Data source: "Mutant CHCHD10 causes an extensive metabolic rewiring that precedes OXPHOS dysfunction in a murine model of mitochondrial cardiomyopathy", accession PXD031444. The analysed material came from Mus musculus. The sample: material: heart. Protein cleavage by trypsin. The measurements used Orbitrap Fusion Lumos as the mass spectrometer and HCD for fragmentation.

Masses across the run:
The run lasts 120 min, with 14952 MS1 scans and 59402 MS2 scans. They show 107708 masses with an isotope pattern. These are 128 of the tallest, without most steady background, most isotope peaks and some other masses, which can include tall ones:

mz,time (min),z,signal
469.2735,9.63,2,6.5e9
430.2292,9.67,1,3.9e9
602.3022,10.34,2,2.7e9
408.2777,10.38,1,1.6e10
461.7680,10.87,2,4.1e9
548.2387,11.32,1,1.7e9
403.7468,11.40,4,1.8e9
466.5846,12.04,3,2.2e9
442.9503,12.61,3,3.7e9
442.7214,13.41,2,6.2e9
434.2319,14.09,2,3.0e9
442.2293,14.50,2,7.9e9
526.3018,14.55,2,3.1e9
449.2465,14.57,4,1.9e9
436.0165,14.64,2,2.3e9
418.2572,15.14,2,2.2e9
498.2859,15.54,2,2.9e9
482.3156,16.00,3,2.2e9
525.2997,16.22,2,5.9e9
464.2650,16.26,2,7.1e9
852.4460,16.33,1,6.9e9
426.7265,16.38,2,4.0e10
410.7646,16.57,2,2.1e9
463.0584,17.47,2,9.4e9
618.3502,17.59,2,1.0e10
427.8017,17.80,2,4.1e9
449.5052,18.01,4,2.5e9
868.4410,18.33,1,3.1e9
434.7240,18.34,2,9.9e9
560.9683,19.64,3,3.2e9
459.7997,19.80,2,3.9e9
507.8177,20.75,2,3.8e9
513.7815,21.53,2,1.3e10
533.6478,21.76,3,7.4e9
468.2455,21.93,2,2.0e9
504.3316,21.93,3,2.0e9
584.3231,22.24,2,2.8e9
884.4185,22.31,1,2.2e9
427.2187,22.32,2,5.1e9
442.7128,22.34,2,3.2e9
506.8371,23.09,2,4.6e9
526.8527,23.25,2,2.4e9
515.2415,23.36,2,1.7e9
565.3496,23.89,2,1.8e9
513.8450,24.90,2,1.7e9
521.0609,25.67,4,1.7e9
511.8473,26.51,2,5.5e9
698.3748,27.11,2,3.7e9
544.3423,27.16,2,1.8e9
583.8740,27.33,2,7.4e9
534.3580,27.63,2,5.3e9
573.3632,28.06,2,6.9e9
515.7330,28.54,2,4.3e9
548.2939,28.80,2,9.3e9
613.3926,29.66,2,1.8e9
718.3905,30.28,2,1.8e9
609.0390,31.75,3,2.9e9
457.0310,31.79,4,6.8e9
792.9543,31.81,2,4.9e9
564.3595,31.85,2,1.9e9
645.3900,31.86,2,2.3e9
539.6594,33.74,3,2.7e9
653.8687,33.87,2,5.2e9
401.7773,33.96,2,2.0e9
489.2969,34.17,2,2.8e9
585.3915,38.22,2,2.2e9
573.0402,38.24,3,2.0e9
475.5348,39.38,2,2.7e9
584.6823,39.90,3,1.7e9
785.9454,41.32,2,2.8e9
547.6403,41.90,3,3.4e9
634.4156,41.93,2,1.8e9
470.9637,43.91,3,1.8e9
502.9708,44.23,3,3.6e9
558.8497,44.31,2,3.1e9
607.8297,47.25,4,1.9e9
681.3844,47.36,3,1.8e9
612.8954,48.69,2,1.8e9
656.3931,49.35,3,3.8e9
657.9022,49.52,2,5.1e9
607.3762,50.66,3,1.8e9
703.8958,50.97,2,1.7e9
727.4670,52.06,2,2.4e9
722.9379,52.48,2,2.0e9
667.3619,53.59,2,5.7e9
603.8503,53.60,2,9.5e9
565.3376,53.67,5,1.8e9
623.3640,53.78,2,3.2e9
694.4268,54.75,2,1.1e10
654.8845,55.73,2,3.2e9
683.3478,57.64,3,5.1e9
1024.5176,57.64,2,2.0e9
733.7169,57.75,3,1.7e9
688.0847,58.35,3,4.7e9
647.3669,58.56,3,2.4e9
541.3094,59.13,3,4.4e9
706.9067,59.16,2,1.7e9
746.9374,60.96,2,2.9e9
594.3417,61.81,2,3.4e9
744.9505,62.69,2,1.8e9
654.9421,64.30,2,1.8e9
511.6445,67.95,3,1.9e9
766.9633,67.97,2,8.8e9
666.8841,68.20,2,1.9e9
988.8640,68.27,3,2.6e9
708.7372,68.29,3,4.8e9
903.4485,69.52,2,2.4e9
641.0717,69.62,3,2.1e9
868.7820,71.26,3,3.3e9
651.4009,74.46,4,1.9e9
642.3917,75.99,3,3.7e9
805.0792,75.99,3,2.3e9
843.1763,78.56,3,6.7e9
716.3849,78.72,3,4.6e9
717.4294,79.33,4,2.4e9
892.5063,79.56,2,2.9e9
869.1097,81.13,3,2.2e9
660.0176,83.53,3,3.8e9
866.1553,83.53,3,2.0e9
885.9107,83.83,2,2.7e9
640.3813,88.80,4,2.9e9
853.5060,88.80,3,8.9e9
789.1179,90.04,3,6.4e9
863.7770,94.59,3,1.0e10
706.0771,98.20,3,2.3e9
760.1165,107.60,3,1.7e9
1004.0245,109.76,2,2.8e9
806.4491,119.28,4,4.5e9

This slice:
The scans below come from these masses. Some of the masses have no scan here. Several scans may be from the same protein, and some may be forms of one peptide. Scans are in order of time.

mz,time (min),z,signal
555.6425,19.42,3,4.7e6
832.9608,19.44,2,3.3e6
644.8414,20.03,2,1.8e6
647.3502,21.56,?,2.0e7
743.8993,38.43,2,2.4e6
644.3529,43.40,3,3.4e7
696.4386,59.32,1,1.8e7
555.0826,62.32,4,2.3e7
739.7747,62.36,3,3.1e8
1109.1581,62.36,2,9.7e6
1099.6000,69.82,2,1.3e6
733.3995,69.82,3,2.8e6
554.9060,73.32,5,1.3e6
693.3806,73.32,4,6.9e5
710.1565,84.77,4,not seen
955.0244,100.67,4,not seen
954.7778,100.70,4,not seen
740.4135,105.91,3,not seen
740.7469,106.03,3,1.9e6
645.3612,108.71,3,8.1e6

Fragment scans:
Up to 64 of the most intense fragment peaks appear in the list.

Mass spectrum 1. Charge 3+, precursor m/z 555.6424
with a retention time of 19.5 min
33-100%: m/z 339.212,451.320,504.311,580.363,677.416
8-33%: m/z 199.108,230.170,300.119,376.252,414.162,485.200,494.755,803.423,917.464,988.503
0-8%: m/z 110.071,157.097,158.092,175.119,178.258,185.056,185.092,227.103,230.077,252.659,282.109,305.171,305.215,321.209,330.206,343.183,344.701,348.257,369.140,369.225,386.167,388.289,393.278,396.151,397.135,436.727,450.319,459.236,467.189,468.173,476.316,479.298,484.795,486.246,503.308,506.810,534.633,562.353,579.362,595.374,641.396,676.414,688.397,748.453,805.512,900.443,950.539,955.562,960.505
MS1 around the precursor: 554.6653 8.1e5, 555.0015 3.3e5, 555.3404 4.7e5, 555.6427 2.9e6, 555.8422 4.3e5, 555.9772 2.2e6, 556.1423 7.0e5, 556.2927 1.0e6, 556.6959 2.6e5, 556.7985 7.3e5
Rank 1: [+304.2071]-AQPSDNAPEK[+304.2071]
Match confidence: confident, 99%
Alternative assignments: n/a
Protein: Isoform 2 of Myc box-dependent-interacting protein 1 (Bin1, O08539-2) (or a close relative)
Ions assigned: [(451.320, "y1"), (580.363, "y2"), (677.416, "y3"), (339.212, "y3^2"), (748.453, "y4"), (376.252, "b1"), (504.311, "b2"), (688.397, "b4"), (803.423, "b5"), (917.464, "b6"), (988.503, "b7"), (562.353, "y2-H2O"), (330.206, "y3-H2O^2"), (960.505, "y6-NH3"), (900.443, "b6-NH3"), (348.257, "a1"), (476.316, "a2"), (157.097, "internal-PS-CO"), (185.092, "internal-PS"), (199.108, "internal-PE-CO"), (227.103, "internal-PE"), (230.077, "internal-DN"), (282.109, "internal-PSD-H2O"), (300.119, "internal-PSD"), (414.162, "internal-PSDN"), (485.200, "internal-PSDNA"), (305.215, "whole tag")]

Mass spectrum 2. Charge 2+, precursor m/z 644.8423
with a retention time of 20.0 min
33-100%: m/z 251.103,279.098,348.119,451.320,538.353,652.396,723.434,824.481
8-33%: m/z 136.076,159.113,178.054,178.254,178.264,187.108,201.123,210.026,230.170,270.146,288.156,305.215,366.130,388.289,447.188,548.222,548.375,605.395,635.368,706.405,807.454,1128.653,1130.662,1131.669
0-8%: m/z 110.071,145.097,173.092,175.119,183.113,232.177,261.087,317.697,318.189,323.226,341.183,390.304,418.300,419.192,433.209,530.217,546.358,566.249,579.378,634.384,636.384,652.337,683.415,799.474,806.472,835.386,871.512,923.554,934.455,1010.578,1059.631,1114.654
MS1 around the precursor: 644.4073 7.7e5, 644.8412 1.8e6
Rank 1: DYSVTANSK[+304.2071]
Match confidence: confident, 99%
Alternative assignments: n/a
Protein: L-lactate dehydrogenase B chain (Ldhb, P16125)
Ions assigned: [(451.320, "y1"), (538.353, "y2"), (652.396, "y3"), (723.434, "y4"), (824.481, "y5"), (923.554, "y6"), (1010.578, "y7"), (279.098, "b2"), (366.130, "b3"), (566.249, "b5"), (634.384, "y3-H2O"), (635.368, "y3-NH3"), (706.405, "y4-NH3"), (806.472, "y5-H2O"), (807.454, "y5-NH3"), (261.087, "b2-H2O"), (348.119, "b3-H2O"), (447.188, "b4-H2O"), (251.103, "a2"), (145.097, "internal-TA-CO"), (159.113, "internal-SV-CO"), (173.092, "internal-TA"), (183.113, "internal-VT-H2O"), (187.108, "internal-SV"), (201.123, "internal-VT"), (270.146, "internal-SVT-H2O"), (288.156, "internal-SVT"), (136.076, "Y immonium"), (305.215, "whole tag")]

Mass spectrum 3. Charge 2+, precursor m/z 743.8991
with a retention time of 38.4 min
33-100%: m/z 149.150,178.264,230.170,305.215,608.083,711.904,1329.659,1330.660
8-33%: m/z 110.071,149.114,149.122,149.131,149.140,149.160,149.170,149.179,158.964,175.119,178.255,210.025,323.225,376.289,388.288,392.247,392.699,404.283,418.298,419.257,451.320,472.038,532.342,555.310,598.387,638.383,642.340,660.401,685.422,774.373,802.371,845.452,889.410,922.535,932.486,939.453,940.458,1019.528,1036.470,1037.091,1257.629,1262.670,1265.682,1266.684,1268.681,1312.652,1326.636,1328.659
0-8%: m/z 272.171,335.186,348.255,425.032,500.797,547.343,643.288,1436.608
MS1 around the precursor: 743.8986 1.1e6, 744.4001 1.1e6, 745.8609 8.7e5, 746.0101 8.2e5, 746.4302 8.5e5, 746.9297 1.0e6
Rank 1: [+304.2071]-SYSC[+57.0215]SFK[+304.2071]
Match confidence: fairly confident, 90%
Alternative assignments: n/a
Protein: AN1-type zinc finger protein 1 (Zfand1, Q8BFR6)
Ions assigned: [(451.320, "y1"), (598.387, "y2"), (685.422, "y3"), (845.452, "y4"), (932.486, "y5"), (392.247, "b1"), (555.310, "b2"), (642.340, "b3"), (802.371, "b4"), (889.410, "b5"), (1036.470, "b6"), (774.373, "a4"), (305.215, "whole tag")]

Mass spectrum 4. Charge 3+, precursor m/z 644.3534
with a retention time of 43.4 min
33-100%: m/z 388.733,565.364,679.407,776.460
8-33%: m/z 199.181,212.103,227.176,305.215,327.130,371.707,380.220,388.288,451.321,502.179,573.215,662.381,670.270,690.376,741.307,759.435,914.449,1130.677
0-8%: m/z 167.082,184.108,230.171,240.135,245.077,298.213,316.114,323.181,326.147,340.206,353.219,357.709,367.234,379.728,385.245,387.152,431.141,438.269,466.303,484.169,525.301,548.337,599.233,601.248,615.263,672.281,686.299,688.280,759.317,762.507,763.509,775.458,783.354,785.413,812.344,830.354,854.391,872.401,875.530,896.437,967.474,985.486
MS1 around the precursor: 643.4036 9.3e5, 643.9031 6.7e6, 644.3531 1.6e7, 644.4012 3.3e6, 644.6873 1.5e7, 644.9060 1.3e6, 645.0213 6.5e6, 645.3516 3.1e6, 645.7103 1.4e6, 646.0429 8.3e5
Rank 1: LIASVADDEAAVPNNK[+304.2071]
Match confidence: confident, 99%
Alternative assignments: n/a
Protein: L-lactate dehydrogenase B chain (Ldhb, P16125)
Ions assigned: [(451.321, "y1"), (565.364, "y2"), (679.407, "y3"), (340.206, "y3^2"), (776.460, "y4"), (388.733, "y4^2"), (875.530, "y5"), (438.269, "y5^2"), (227.176, "b2"), (298.213, "b3"), (385.245, "b4"), (785.413, "b8"), (914.449, "b9"), (985.486, "b10"), (548.337, "y2-NH3"), (662.381, "y3-NH3"), (759.435, "y4-NH3"), (380.220, "y4-NH3^2"), (367.234, "b4-H2O"), (466.303, "b5-H2O"), (896.437, "b9-H2O"), (967.474, "b10-H2O"), (199.181, "a2"), (184.108, "internal-PN-CO"), (212.103, "internal-PN"), (245.077, "internal-DE"), (316.114, "internal-DEA"), (326.147, "internal-PNN"), (387.152, "internal-DEAA"), (431.141, "internal-ADDE"), (305.215, "whole tag")]

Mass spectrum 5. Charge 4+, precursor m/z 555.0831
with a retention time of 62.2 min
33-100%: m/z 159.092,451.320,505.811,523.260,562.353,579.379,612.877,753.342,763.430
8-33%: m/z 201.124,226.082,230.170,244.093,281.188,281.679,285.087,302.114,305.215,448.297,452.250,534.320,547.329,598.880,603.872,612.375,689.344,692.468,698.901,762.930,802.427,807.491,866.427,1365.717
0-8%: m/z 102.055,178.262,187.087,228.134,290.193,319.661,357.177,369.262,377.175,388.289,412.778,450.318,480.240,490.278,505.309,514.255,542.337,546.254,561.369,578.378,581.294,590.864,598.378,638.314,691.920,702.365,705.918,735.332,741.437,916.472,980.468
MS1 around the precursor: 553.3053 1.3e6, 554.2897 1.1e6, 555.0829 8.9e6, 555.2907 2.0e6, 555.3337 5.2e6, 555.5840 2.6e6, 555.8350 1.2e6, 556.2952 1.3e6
Rank 1: [+304.2071]-K[+304.2071]SADTLWDIQK[+304.2071]
Match confidence: confident, 99%
Alternative assignments: n/a
Protein: L-lactate dehydrogenase B chain (Ldhb, P16125)
Ions assigned: [(451.320, "y1"), (579.379, "y2"), (290.193, "y2^2"), (692.468, "y3"), (807.491, "y4"), (369.262, "b1^2"), (412.778, "b2^2"), (448.297, "b3^2"), (505.811, "b4^2"), (612.877, "b6^2"), (705.918, "b7^2"), (763.430, "b8^2"), (561.369, "y2-H2O"), (562.353, "y2-NH3"), (281.679, "y2-NH3^2"), (547.329, "b5-H2O^2"), (603.872, "b6-H2O^2"), (302.114, "internal-WD"), (357.177, "internal-DIQ"), (159.092, "W immonium"), (305.215, "whole tag")]

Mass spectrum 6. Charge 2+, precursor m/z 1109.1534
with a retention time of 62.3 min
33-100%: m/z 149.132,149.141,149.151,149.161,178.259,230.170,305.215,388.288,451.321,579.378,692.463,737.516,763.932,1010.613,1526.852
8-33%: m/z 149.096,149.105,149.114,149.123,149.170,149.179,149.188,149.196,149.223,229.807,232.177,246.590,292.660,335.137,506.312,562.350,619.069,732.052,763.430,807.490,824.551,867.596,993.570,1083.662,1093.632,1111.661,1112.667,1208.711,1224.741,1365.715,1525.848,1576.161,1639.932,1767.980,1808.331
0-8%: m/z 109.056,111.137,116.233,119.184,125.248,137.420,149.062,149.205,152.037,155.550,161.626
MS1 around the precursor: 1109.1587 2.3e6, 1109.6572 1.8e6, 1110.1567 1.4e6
Same neutral mass as scan 5, at another charge and at about the same time. Shared peaks include that scan's b8^2, y1, y2, y3 and y4.
Rank 1: [+304.2071]-K[+304.2071]SADTLWDIQK[+304.2071]
Match confidence: confident, 99%
Alternative assignments: n/a
Protein: L-lactate dehydrogenase B chain (Ldhb, P16125)
Ions assigned: [(451.321, "y1"), (579.378, "y2"), (692.463, "y3"), (807.490, "y4"), (993.570, "y5"), (737.516, "b1"), (824.551, "b2"), (1010.613, "b4"), (1111.661, "b5"), (1224.741, "b6"), (1525.848, "b8"), (763.430, "b8^2"), (562.350, "y2-NH3"), (867.596, "a3"), (1083.662, "a5"), (305.215, "whole tag"), (763.932, "b8^2 iso1"), (1112.667, "b5 iso1")]

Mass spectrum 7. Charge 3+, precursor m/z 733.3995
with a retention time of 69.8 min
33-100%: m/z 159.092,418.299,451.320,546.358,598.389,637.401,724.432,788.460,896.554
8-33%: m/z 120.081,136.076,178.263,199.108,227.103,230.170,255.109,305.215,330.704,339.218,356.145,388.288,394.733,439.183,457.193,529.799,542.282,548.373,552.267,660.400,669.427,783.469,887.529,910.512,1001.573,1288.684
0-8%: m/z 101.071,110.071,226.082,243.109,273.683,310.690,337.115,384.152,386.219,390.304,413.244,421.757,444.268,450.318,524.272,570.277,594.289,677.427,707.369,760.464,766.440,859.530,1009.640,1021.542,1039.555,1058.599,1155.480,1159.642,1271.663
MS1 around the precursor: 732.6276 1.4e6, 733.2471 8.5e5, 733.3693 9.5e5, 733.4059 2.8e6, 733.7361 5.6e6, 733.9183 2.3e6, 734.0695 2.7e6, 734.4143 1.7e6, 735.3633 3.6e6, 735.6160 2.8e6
Rank 1: [+304.2071]-LQNQVNGTEWSWK[+304.2071]
Match confidence: confident, 99%
Alternative assignments: n/a
Protein: Exportin-1 (Xpo1, Q6P5F9)
Ions assigned: [(451.320, "y1"), (637.401, "y2"), (724.432, "y3"), (910.512, "y4"), (1039.555, "y5"), (418.299, "b1"), (546.358, "b2"), (660.400, "b3"), (788.460, "b4"), (887.529, "b5"), (1001.573, "b6"), (1058.599, "b7"), (1159.642, "b8"), (1288.684, "b9"), (310.690, "y2-NH3^2"), (1021.542, "y5-H2O"), (1271.663, "b9-NH3"), (390.304, "a1"), (760.464, "a4"), (859.530, "a5"), (243.109, "internal-QN"), (101.071, "Q immonium"), (159.092, "W immonium"), (305.215, "whole tag")]

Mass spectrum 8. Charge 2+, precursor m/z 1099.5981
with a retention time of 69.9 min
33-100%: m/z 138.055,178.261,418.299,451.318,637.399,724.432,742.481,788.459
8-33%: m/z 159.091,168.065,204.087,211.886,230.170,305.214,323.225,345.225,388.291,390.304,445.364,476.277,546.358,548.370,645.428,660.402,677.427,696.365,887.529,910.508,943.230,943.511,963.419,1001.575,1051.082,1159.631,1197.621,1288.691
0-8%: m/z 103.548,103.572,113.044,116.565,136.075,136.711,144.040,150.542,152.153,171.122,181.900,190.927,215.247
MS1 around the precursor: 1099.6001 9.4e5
The same neutral mass as scan 7, at another charge and at about the same time. Shared peaks include that scan's b5, b6, b8, b9, y1, y2, y3 and y4.
Rank 1: [+304.2071]-LQNQVNGTEWSWK[+304.2071]
Match confidence: confident, 99%
Alternative assignments: n/a
Protein: Exportin-1 (Xpo1, Q6P5F9)
Ions assigned: [(451.318, "y1"), (637.399, "y2"), (724.432, "y3"), (910.508, "y4"), (1197.621, "y7"), (418.299, "b1"), (546.358, "b2"), (660.402, "b3"), (788.459, "b4"), (887.529, "b5"), (1001.575, "b6"), (1159.631, "b8"), (1288.691, "b9"), (390.304, "a1"), (159.091, "W immonium"), (305.214, "whole tag")]

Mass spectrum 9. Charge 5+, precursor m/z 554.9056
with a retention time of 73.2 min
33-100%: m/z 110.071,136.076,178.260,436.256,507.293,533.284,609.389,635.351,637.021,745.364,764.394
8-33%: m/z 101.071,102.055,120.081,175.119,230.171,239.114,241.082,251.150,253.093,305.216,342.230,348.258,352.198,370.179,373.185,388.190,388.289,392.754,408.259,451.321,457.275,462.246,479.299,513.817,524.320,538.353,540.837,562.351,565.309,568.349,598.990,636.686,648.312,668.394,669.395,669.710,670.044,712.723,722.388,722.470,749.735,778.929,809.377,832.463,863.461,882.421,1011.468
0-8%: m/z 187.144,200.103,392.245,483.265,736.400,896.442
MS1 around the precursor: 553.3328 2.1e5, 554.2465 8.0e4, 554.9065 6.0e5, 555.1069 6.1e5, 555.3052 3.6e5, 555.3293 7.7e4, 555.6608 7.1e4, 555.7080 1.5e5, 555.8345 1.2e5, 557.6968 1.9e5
Rank 1: [+304.2071]-MAQEVLTHLK[+304.2071]EHPDAWTR
Match confidence: confident, 99%
Alternative assignments: n/a
Protein: Exportin-1 (Xpo1, Q6P5F9)
Ions assigned: [(175.119, "y1"), (462.246, "y3"), (533.284, "y4"), (648.312, "y5"), (745.364, "y6"), (373.185, "y6^2"), (882.421, "y7"), (1011.468, "y8"), (722.388, "y9^2"), (778.929, "y10^2"), (565.309, "y11^3"), (598.990, "y12^3"), (636.686, "y13^3"), (669.710, "y14^3"), (712.723, "y15^3"), (436.256, "b1"), (507.293, "b2"), (635.351, "b3"), (764.394, "b4"), (863.461, "b5"), (408.259, "a1"), (479.299, "a2"), (736.400, "a4"), (200.103, "internal-AQ"), (239.114, "internal-TH"), (251.150, "internal-HL"), (352.198, "internal-LTH"), (562.351, "internal-K[+304.2071]E"), (101.071, "Q immonium"), (102.055, "E immonium"), (110.071, "H immonium"), (305.216, "whole tag"), (637.021, "y13^3 iso1"), (670.044, "y14^3 iso1")]

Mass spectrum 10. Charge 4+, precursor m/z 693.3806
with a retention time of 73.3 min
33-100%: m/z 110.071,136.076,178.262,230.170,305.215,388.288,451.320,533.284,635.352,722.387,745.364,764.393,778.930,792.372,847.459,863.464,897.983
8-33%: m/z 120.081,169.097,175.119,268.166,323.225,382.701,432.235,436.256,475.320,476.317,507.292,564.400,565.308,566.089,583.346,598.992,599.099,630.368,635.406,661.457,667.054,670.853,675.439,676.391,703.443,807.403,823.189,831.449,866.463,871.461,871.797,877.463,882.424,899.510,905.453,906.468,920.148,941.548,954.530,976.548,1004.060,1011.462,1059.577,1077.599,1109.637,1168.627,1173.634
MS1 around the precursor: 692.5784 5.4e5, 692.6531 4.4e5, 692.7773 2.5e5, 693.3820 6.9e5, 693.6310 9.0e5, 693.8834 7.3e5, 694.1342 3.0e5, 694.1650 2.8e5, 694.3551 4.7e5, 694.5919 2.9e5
The same neutral mass as scan 9, in a different charge state and at about the same time. The peaks in common include scan 9's y4, y6, y7, y8, y9^2, y10^2, y11^3 and y12^3.
Rank 1: [+304.2071]-MAQEVLTHLK[+304.2071]EHPDAWTR
Match confidence: confident, 99%
Alternative assignments: n/a
Protein: Exportin-1 (Xpo1, Q6P5F9)
Ions assigned: [(175.119, "y1"), (533.284, "y4"), (745.364, "y6"), (882.424, "y7"), (1011.462, "y8"), (722.387, "y9^2"), (778.930, "y10^2"), (847.459, "y11^2"), (565.308, "y11^3"), (897.983, "y12^2"), (598.992, "y12^3"), (954.530, "y13^2"), (1004.060, "y14^2"), (436.256, "b1"), (507.292, "b2"), (635.352, "b3"), (764.393, "b4"), (863.464, "b5"), (976.548, "b6"), (1077.599, "b7"), (630.368, "b11^3"), (1059.577, "b7-H2O"), (675.439, "internal-LK[+304.2071]E"), (110.071, "H immonium"), (305.215, "whole tag")]

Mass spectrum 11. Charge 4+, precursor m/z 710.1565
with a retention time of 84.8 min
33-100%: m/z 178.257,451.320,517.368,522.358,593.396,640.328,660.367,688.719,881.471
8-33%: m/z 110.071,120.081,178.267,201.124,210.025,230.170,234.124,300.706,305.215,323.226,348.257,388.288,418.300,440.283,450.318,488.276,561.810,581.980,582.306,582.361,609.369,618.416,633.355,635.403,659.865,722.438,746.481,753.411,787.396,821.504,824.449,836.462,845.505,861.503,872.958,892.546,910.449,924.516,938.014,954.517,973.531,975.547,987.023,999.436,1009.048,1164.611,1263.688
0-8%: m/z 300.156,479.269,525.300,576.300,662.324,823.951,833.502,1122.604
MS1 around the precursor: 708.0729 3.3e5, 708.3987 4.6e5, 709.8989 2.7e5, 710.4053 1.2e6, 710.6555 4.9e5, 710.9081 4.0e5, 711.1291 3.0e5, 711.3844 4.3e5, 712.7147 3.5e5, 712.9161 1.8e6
Rank 1: none found

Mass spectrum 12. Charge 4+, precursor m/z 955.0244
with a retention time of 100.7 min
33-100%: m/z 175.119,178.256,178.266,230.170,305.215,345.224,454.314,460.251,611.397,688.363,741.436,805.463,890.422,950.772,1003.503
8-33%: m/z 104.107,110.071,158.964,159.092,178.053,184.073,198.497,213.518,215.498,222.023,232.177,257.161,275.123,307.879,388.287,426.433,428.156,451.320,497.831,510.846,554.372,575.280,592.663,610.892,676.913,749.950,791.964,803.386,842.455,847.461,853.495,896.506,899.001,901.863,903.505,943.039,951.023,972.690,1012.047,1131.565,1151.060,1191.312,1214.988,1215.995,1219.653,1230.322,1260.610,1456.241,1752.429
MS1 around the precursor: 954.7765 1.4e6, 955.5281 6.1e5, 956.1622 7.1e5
Rank 1: [+304.2071]-K[+304.2071]GISLNMEQWSQLK[+304.2071]EQISDIDDAVR at M+1
Match confidence: leaning, 75%
Alternative assignments: [+304.2071]-K[+304.2071]GISLNMEQWSQ[+0.9840]LK[+304.2071]EQISDIDDAVR - doubtful, 20%
Protein: Activated RNA polymerase II transcriptional coactivator p15 (Sub1, P11031)
Ions assigned, taking the likeliest candidate: [(175.119, "y1"), (345.224, "y3"), (460.251, "y4"), (575.280, "y5"), (688.363, "y6"), (803.386, "y7"), (890.422, "y8"), (1003.503, "y9"), (1131.565, "y10"), (1260.610, "y11"), (903.505, "y13^2"), (454.314, "b3^2"), (497.831, "b4^2"), (554.372, "b5^2"), (611.397, "b6^2"), (676.913, "b7^2"), (741.436, "b8^2"), (805.463, "b9^2"), (257.161, "y2-NH3"), (159.092, "W immonium"), (305.215, "whole tag")]

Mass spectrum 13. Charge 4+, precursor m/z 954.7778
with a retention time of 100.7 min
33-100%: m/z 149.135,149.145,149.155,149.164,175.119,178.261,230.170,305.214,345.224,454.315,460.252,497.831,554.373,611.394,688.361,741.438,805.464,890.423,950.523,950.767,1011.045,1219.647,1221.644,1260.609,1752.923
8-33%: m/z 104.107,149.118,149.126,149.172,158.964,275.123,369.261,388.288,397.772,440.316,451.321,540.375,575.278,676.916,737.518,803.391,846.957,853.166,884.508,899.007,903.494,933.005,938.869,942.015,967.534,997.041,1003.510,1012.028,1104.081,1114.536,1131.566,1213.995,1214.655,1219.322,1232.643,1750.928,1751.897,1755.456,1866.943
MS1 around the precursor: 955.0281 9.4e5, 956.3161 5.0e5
Rank 1: [+304.2071]-K[+304.2071]GISLNMEQWSQLK[+304.2071]EQISDIDDAVR
Match confidence: confident, 99%
Alternative assignments: n/a
Protein: Activated RNA polymerase II transcriptional coactivator p15 (Sub1, P11031)
Ions assigned: [(175.119, "y1"), (345.224, "y3"), (460.252, "y4"), (575.278, "y5"), (688.361, "y6"), (803.391, "y7"), (890.423, "y8"), (1003.510, "y9"), (1131.566, "y10"), (1260.609, "y11"), (846.957, "y12^2"), (903.494, "y13^2"), (967.534, "y14^2"), (1011.045, "y15^2"), (1104.081, "y16^2"), (1232.643, "y18^2"), (737.518, "b1"), (369.261, "b1^2"), (397.772, "b2^2"), (454.315, "b3^2"), (497.831, "b4^2"), (554.373, "b5^2"), (611.394, "b6^2"), (676.916, "b7^2"), (741.438, "b8^2"), (805.464, "b9^2"), (942.015, "b11^2"), (1214.655, "b24^3"), (1114.536, "y10-NH3"), (933.005, "b11-H2O^2"), (997.041, "b12-H2O^2"), (950.523, "prec-NH3^4"), (305.214, "whole tag"), (950.767, "prec-NH3^4 iso1")]

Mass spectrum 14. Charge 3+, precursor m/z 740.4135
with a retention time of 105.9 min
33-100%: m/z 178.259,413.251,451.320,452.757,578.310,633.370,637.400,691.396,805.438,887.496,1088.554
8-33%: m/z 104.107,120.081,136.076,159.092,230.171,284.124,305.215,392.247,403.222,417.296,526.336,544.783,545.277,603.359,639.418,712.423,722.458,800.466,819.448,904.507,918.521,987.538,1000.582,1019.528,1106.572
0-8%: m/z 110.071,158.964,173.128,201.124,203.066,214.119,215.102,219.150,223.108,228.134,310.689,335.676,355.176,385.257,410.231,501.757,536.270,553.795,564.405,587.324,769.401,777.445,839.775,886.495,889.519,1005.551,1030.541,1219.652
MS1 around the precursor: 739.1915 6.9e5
Rank 1: [+304.2071]-SADLNVDSIISYWK[+304.2071]
Match confidence: confident, 99%
Alternative assignments: n/a
Protein: Chitinase-like protein 3 (Chil3, O35744)
Ions assigned: [(451.320, "y1"), (637.400, "y2"), (800.466, "y3"), (887.496, "y4"), (1000.582, "y5"), (392.247, "b1"), (578.310, "b3"), (691.396, "b4"), (805.438, "b5"), (904.507, "b6"), (1019.528, "b7"), (1106.572, "b8"), (1219.652, "b9"), (310.689, "y2-NH3^2"), (886.495, "b6-H2O"), (1088.554, "b8-H2O"), (777.445, "a5"), (173.128, "internal-SI-CO"), (201.124, "internal-SI"), (203.066, "internal-DS"), (214.119, "internal-NV"), (215.102, "internal-VD"), (228.134, "internal-LN"), (136.076, "Y immonium"), (159.092, "W immonium"), (305.215, "whole tag")]

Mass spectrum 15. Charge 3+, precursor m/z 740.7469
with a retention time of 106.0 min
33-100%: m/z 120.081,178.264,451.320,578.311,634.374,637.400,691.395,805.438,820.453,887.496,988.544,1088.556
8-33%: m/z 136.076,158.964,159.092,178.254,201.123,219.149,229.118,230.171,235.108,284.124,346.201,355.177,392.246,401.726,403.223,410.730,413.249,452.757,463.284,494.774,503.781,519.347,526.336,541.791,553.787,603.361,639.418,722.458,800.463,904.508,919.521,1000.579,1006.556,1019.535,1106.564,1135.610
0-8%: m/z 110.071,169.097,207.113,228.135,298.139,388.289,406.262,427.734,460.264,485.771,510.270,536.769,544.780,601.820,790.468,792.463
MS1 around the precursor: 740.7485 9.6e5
Rank 1: [+304.2071]-SADLNVDSIISYWK[+304.2071] at M+1
Match confidence: confident, 99%
Alternative assignments: n/a
Protein: Chitinase-like protein 3 (Chil3, O35744)
Ions assigned: [(451.320, "y1"), (637.400, "y2"), (800.463, "y3"), (887.496, "y4"), (1000.579, "y5"), (392.246, "b1"), (463.284, "b2"), (578.311, "b3"), (691.395, "b4"), (805.438, "b5"), (904.508, "b6"), (1019.535, "b7"), (1106.564, "b8"), (1088.556, "b8-H2O"), (201.123, "internal-SI"), (228.135, "internal-LN"), (229.118, "internal-DL"), (136.076, "Y immonium"), (159.092, "W immonium")]

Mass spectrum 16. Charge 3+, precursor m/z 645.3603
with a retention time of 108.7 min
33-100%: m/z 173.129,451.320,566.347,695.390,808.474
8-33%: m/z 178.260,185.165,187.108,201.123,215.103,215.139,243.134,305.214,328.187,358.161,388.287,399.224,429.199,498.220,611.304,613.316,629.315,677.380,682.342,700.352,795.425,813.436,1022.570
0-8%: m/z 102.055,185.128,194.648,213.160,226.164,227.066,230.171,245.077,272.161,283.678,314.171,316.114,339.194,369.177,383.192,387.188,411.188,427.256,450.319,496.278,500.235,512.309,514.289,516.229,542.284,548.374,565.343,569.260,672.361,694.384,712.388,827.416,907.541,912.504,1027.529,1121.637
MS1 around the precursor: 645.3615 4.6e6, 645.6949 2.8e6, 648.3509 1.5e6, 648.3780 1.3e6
Rank 1: SLADELALVDVLEDK[+304.2071]
Match confidence: confident, 99%
Alternative assignments: n/a
Protein: L-lactate dehydrogenase B chain (Ldhb, P16125)
Ions assigned: [(451.320, "y1"), (226.164, "y1^2"), (566.347, "y2"), (283.678, "y2^2"), (695.390, "y3"), (808.474, "y4"), (907.541, "y5"), (1022.570, "y6"), (1121.637, "y7"), (201.123, "b2"), (272.161, "b3"), (387.188, "b4"), (516.229, "b5"), (629.315, "b6"), (700.352, "b7"), (813.436, "b8"), (912.504, "b9"), (1027.529, "b10"), (677.380, "y3-H2O"), (339.194, "y3-H2O^2"), (369.177, "b4-H2O"), (498.220, "b5-H2O"), (611.304, "b6-H2O"), (682.342, "b7-H2O"), (795.425, "b8-H2O"), (173.129, "a2"), (672.361, "a7"), (185.128, "internal-LA"), (185.165, "internal-LV-CO"), (187.108, "internal-VD-CO"), (213.160, "internal-LV"), (215.103, "internal-VD"), (215.139, "internal-EL-CO"), (227.066, "internal-DE-H2O"), (243.134, "internal-EL"), (245.077, "internal-DE"), (314.171, "internal-ELA"), (316.114, "internal-ADE"), (328.187, "internal-LVD"), (358.161, "internal-DEL"), (399.224, "internal-ALVD"), (427.256, "internal-ELAL"), (429.199, "internal-LADE"), (102.055, "E immonium"), (305.214, "whole tag")]

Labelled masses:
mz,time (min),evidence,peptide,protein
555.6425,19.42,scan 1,[+304.2071]-AQPSDNAPEK[+304.2071],Bin1 (or a close relative)
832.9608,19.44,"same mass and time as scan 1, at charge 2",[+304.2071]-AQPSDNAPEK[+304.2071],Bin1 (or a close relative)
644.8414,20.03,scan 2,DYSVTANSK[+304.2071],Ldhb
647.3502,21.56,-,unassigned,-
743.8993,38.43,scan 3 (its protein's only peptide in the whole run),[+304.2071]-SYSC[+57.0215]SFK[+304.2071],Zfand1 (rests on one peptide)
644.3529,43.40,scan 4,LIASVADDEAAVPNNK[+304.2071],Ldhb
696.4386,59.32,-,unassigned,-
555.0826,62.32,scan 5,[+304.2071]-K[+304.2071]SADTLWDIQK[+304.2071],Ldhb
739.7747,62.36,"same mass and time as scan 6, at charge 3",[+304.2071]-K[+304.2071]SADTLWDIQK[+304.2071],Ldhb
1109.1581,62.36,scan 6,[+304.2071]-K[+304.2071]SADTLWDIQK[+304.2071],Ldhb
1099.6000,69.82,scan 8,[+304.2071]-LQNQVNGTEWSWK[+304.2071],Xpo1
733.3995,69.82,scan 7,[+304.2071]-LQNQVNGTEWSWK[+304.2071],Xpo1
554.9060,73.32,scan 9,[+304.2071]-MAQEVLTHLK[+304.2071]EHPDAWTR,Xpo1
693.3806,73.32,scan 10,[+304.2071]-MAQEVLTHLK[+304.2071]EHPDAWTR,Xpo1
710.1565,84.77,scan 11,unassigned,-
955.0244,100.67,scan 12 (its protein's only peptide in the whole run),[+304.2071]-K[+304.2071]GISLNMEQWSQLK[+304.2071]EQISDIDDAVR at M+1 (uncertain),Sub1 (rests on one peptide)
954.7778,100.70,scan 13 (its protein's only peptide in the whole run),[+304.2071]-K[+304.2071]GISLNMEQWSQLK[+304.2071]EQISDIDDAVR,Sub1 (rests on one peptide)
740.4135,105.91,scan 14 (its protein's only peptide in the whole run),[+304.2071]-SADLNVDSIISYWK[+304.2071],Chil3 (rests on one peptide)
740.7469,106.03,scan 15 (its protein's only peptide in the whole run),[+304.2071]-SADLNVDSIISYWK[+304.2071] at M+1,Chil3 (rests on one peptide)
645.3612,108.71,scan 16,SLADELALVDVLEDK[+304.2071],Ldhb

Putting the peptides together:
- Scans 2, 4, 5, 6 and 16: 4 peptides of L-lactate dehydrogenase B chain (Ldhb, P16125). These scans cover residues 8-23, 44-58, 83-91 and 319-329 of its 334 residues.
- Scans 7, 8, 9 and 10: 2 peptides of Exportin-1 (Xpo1, Q6P5F9). These scans cover residues 45-62 and 480-492 of its 1071 residues.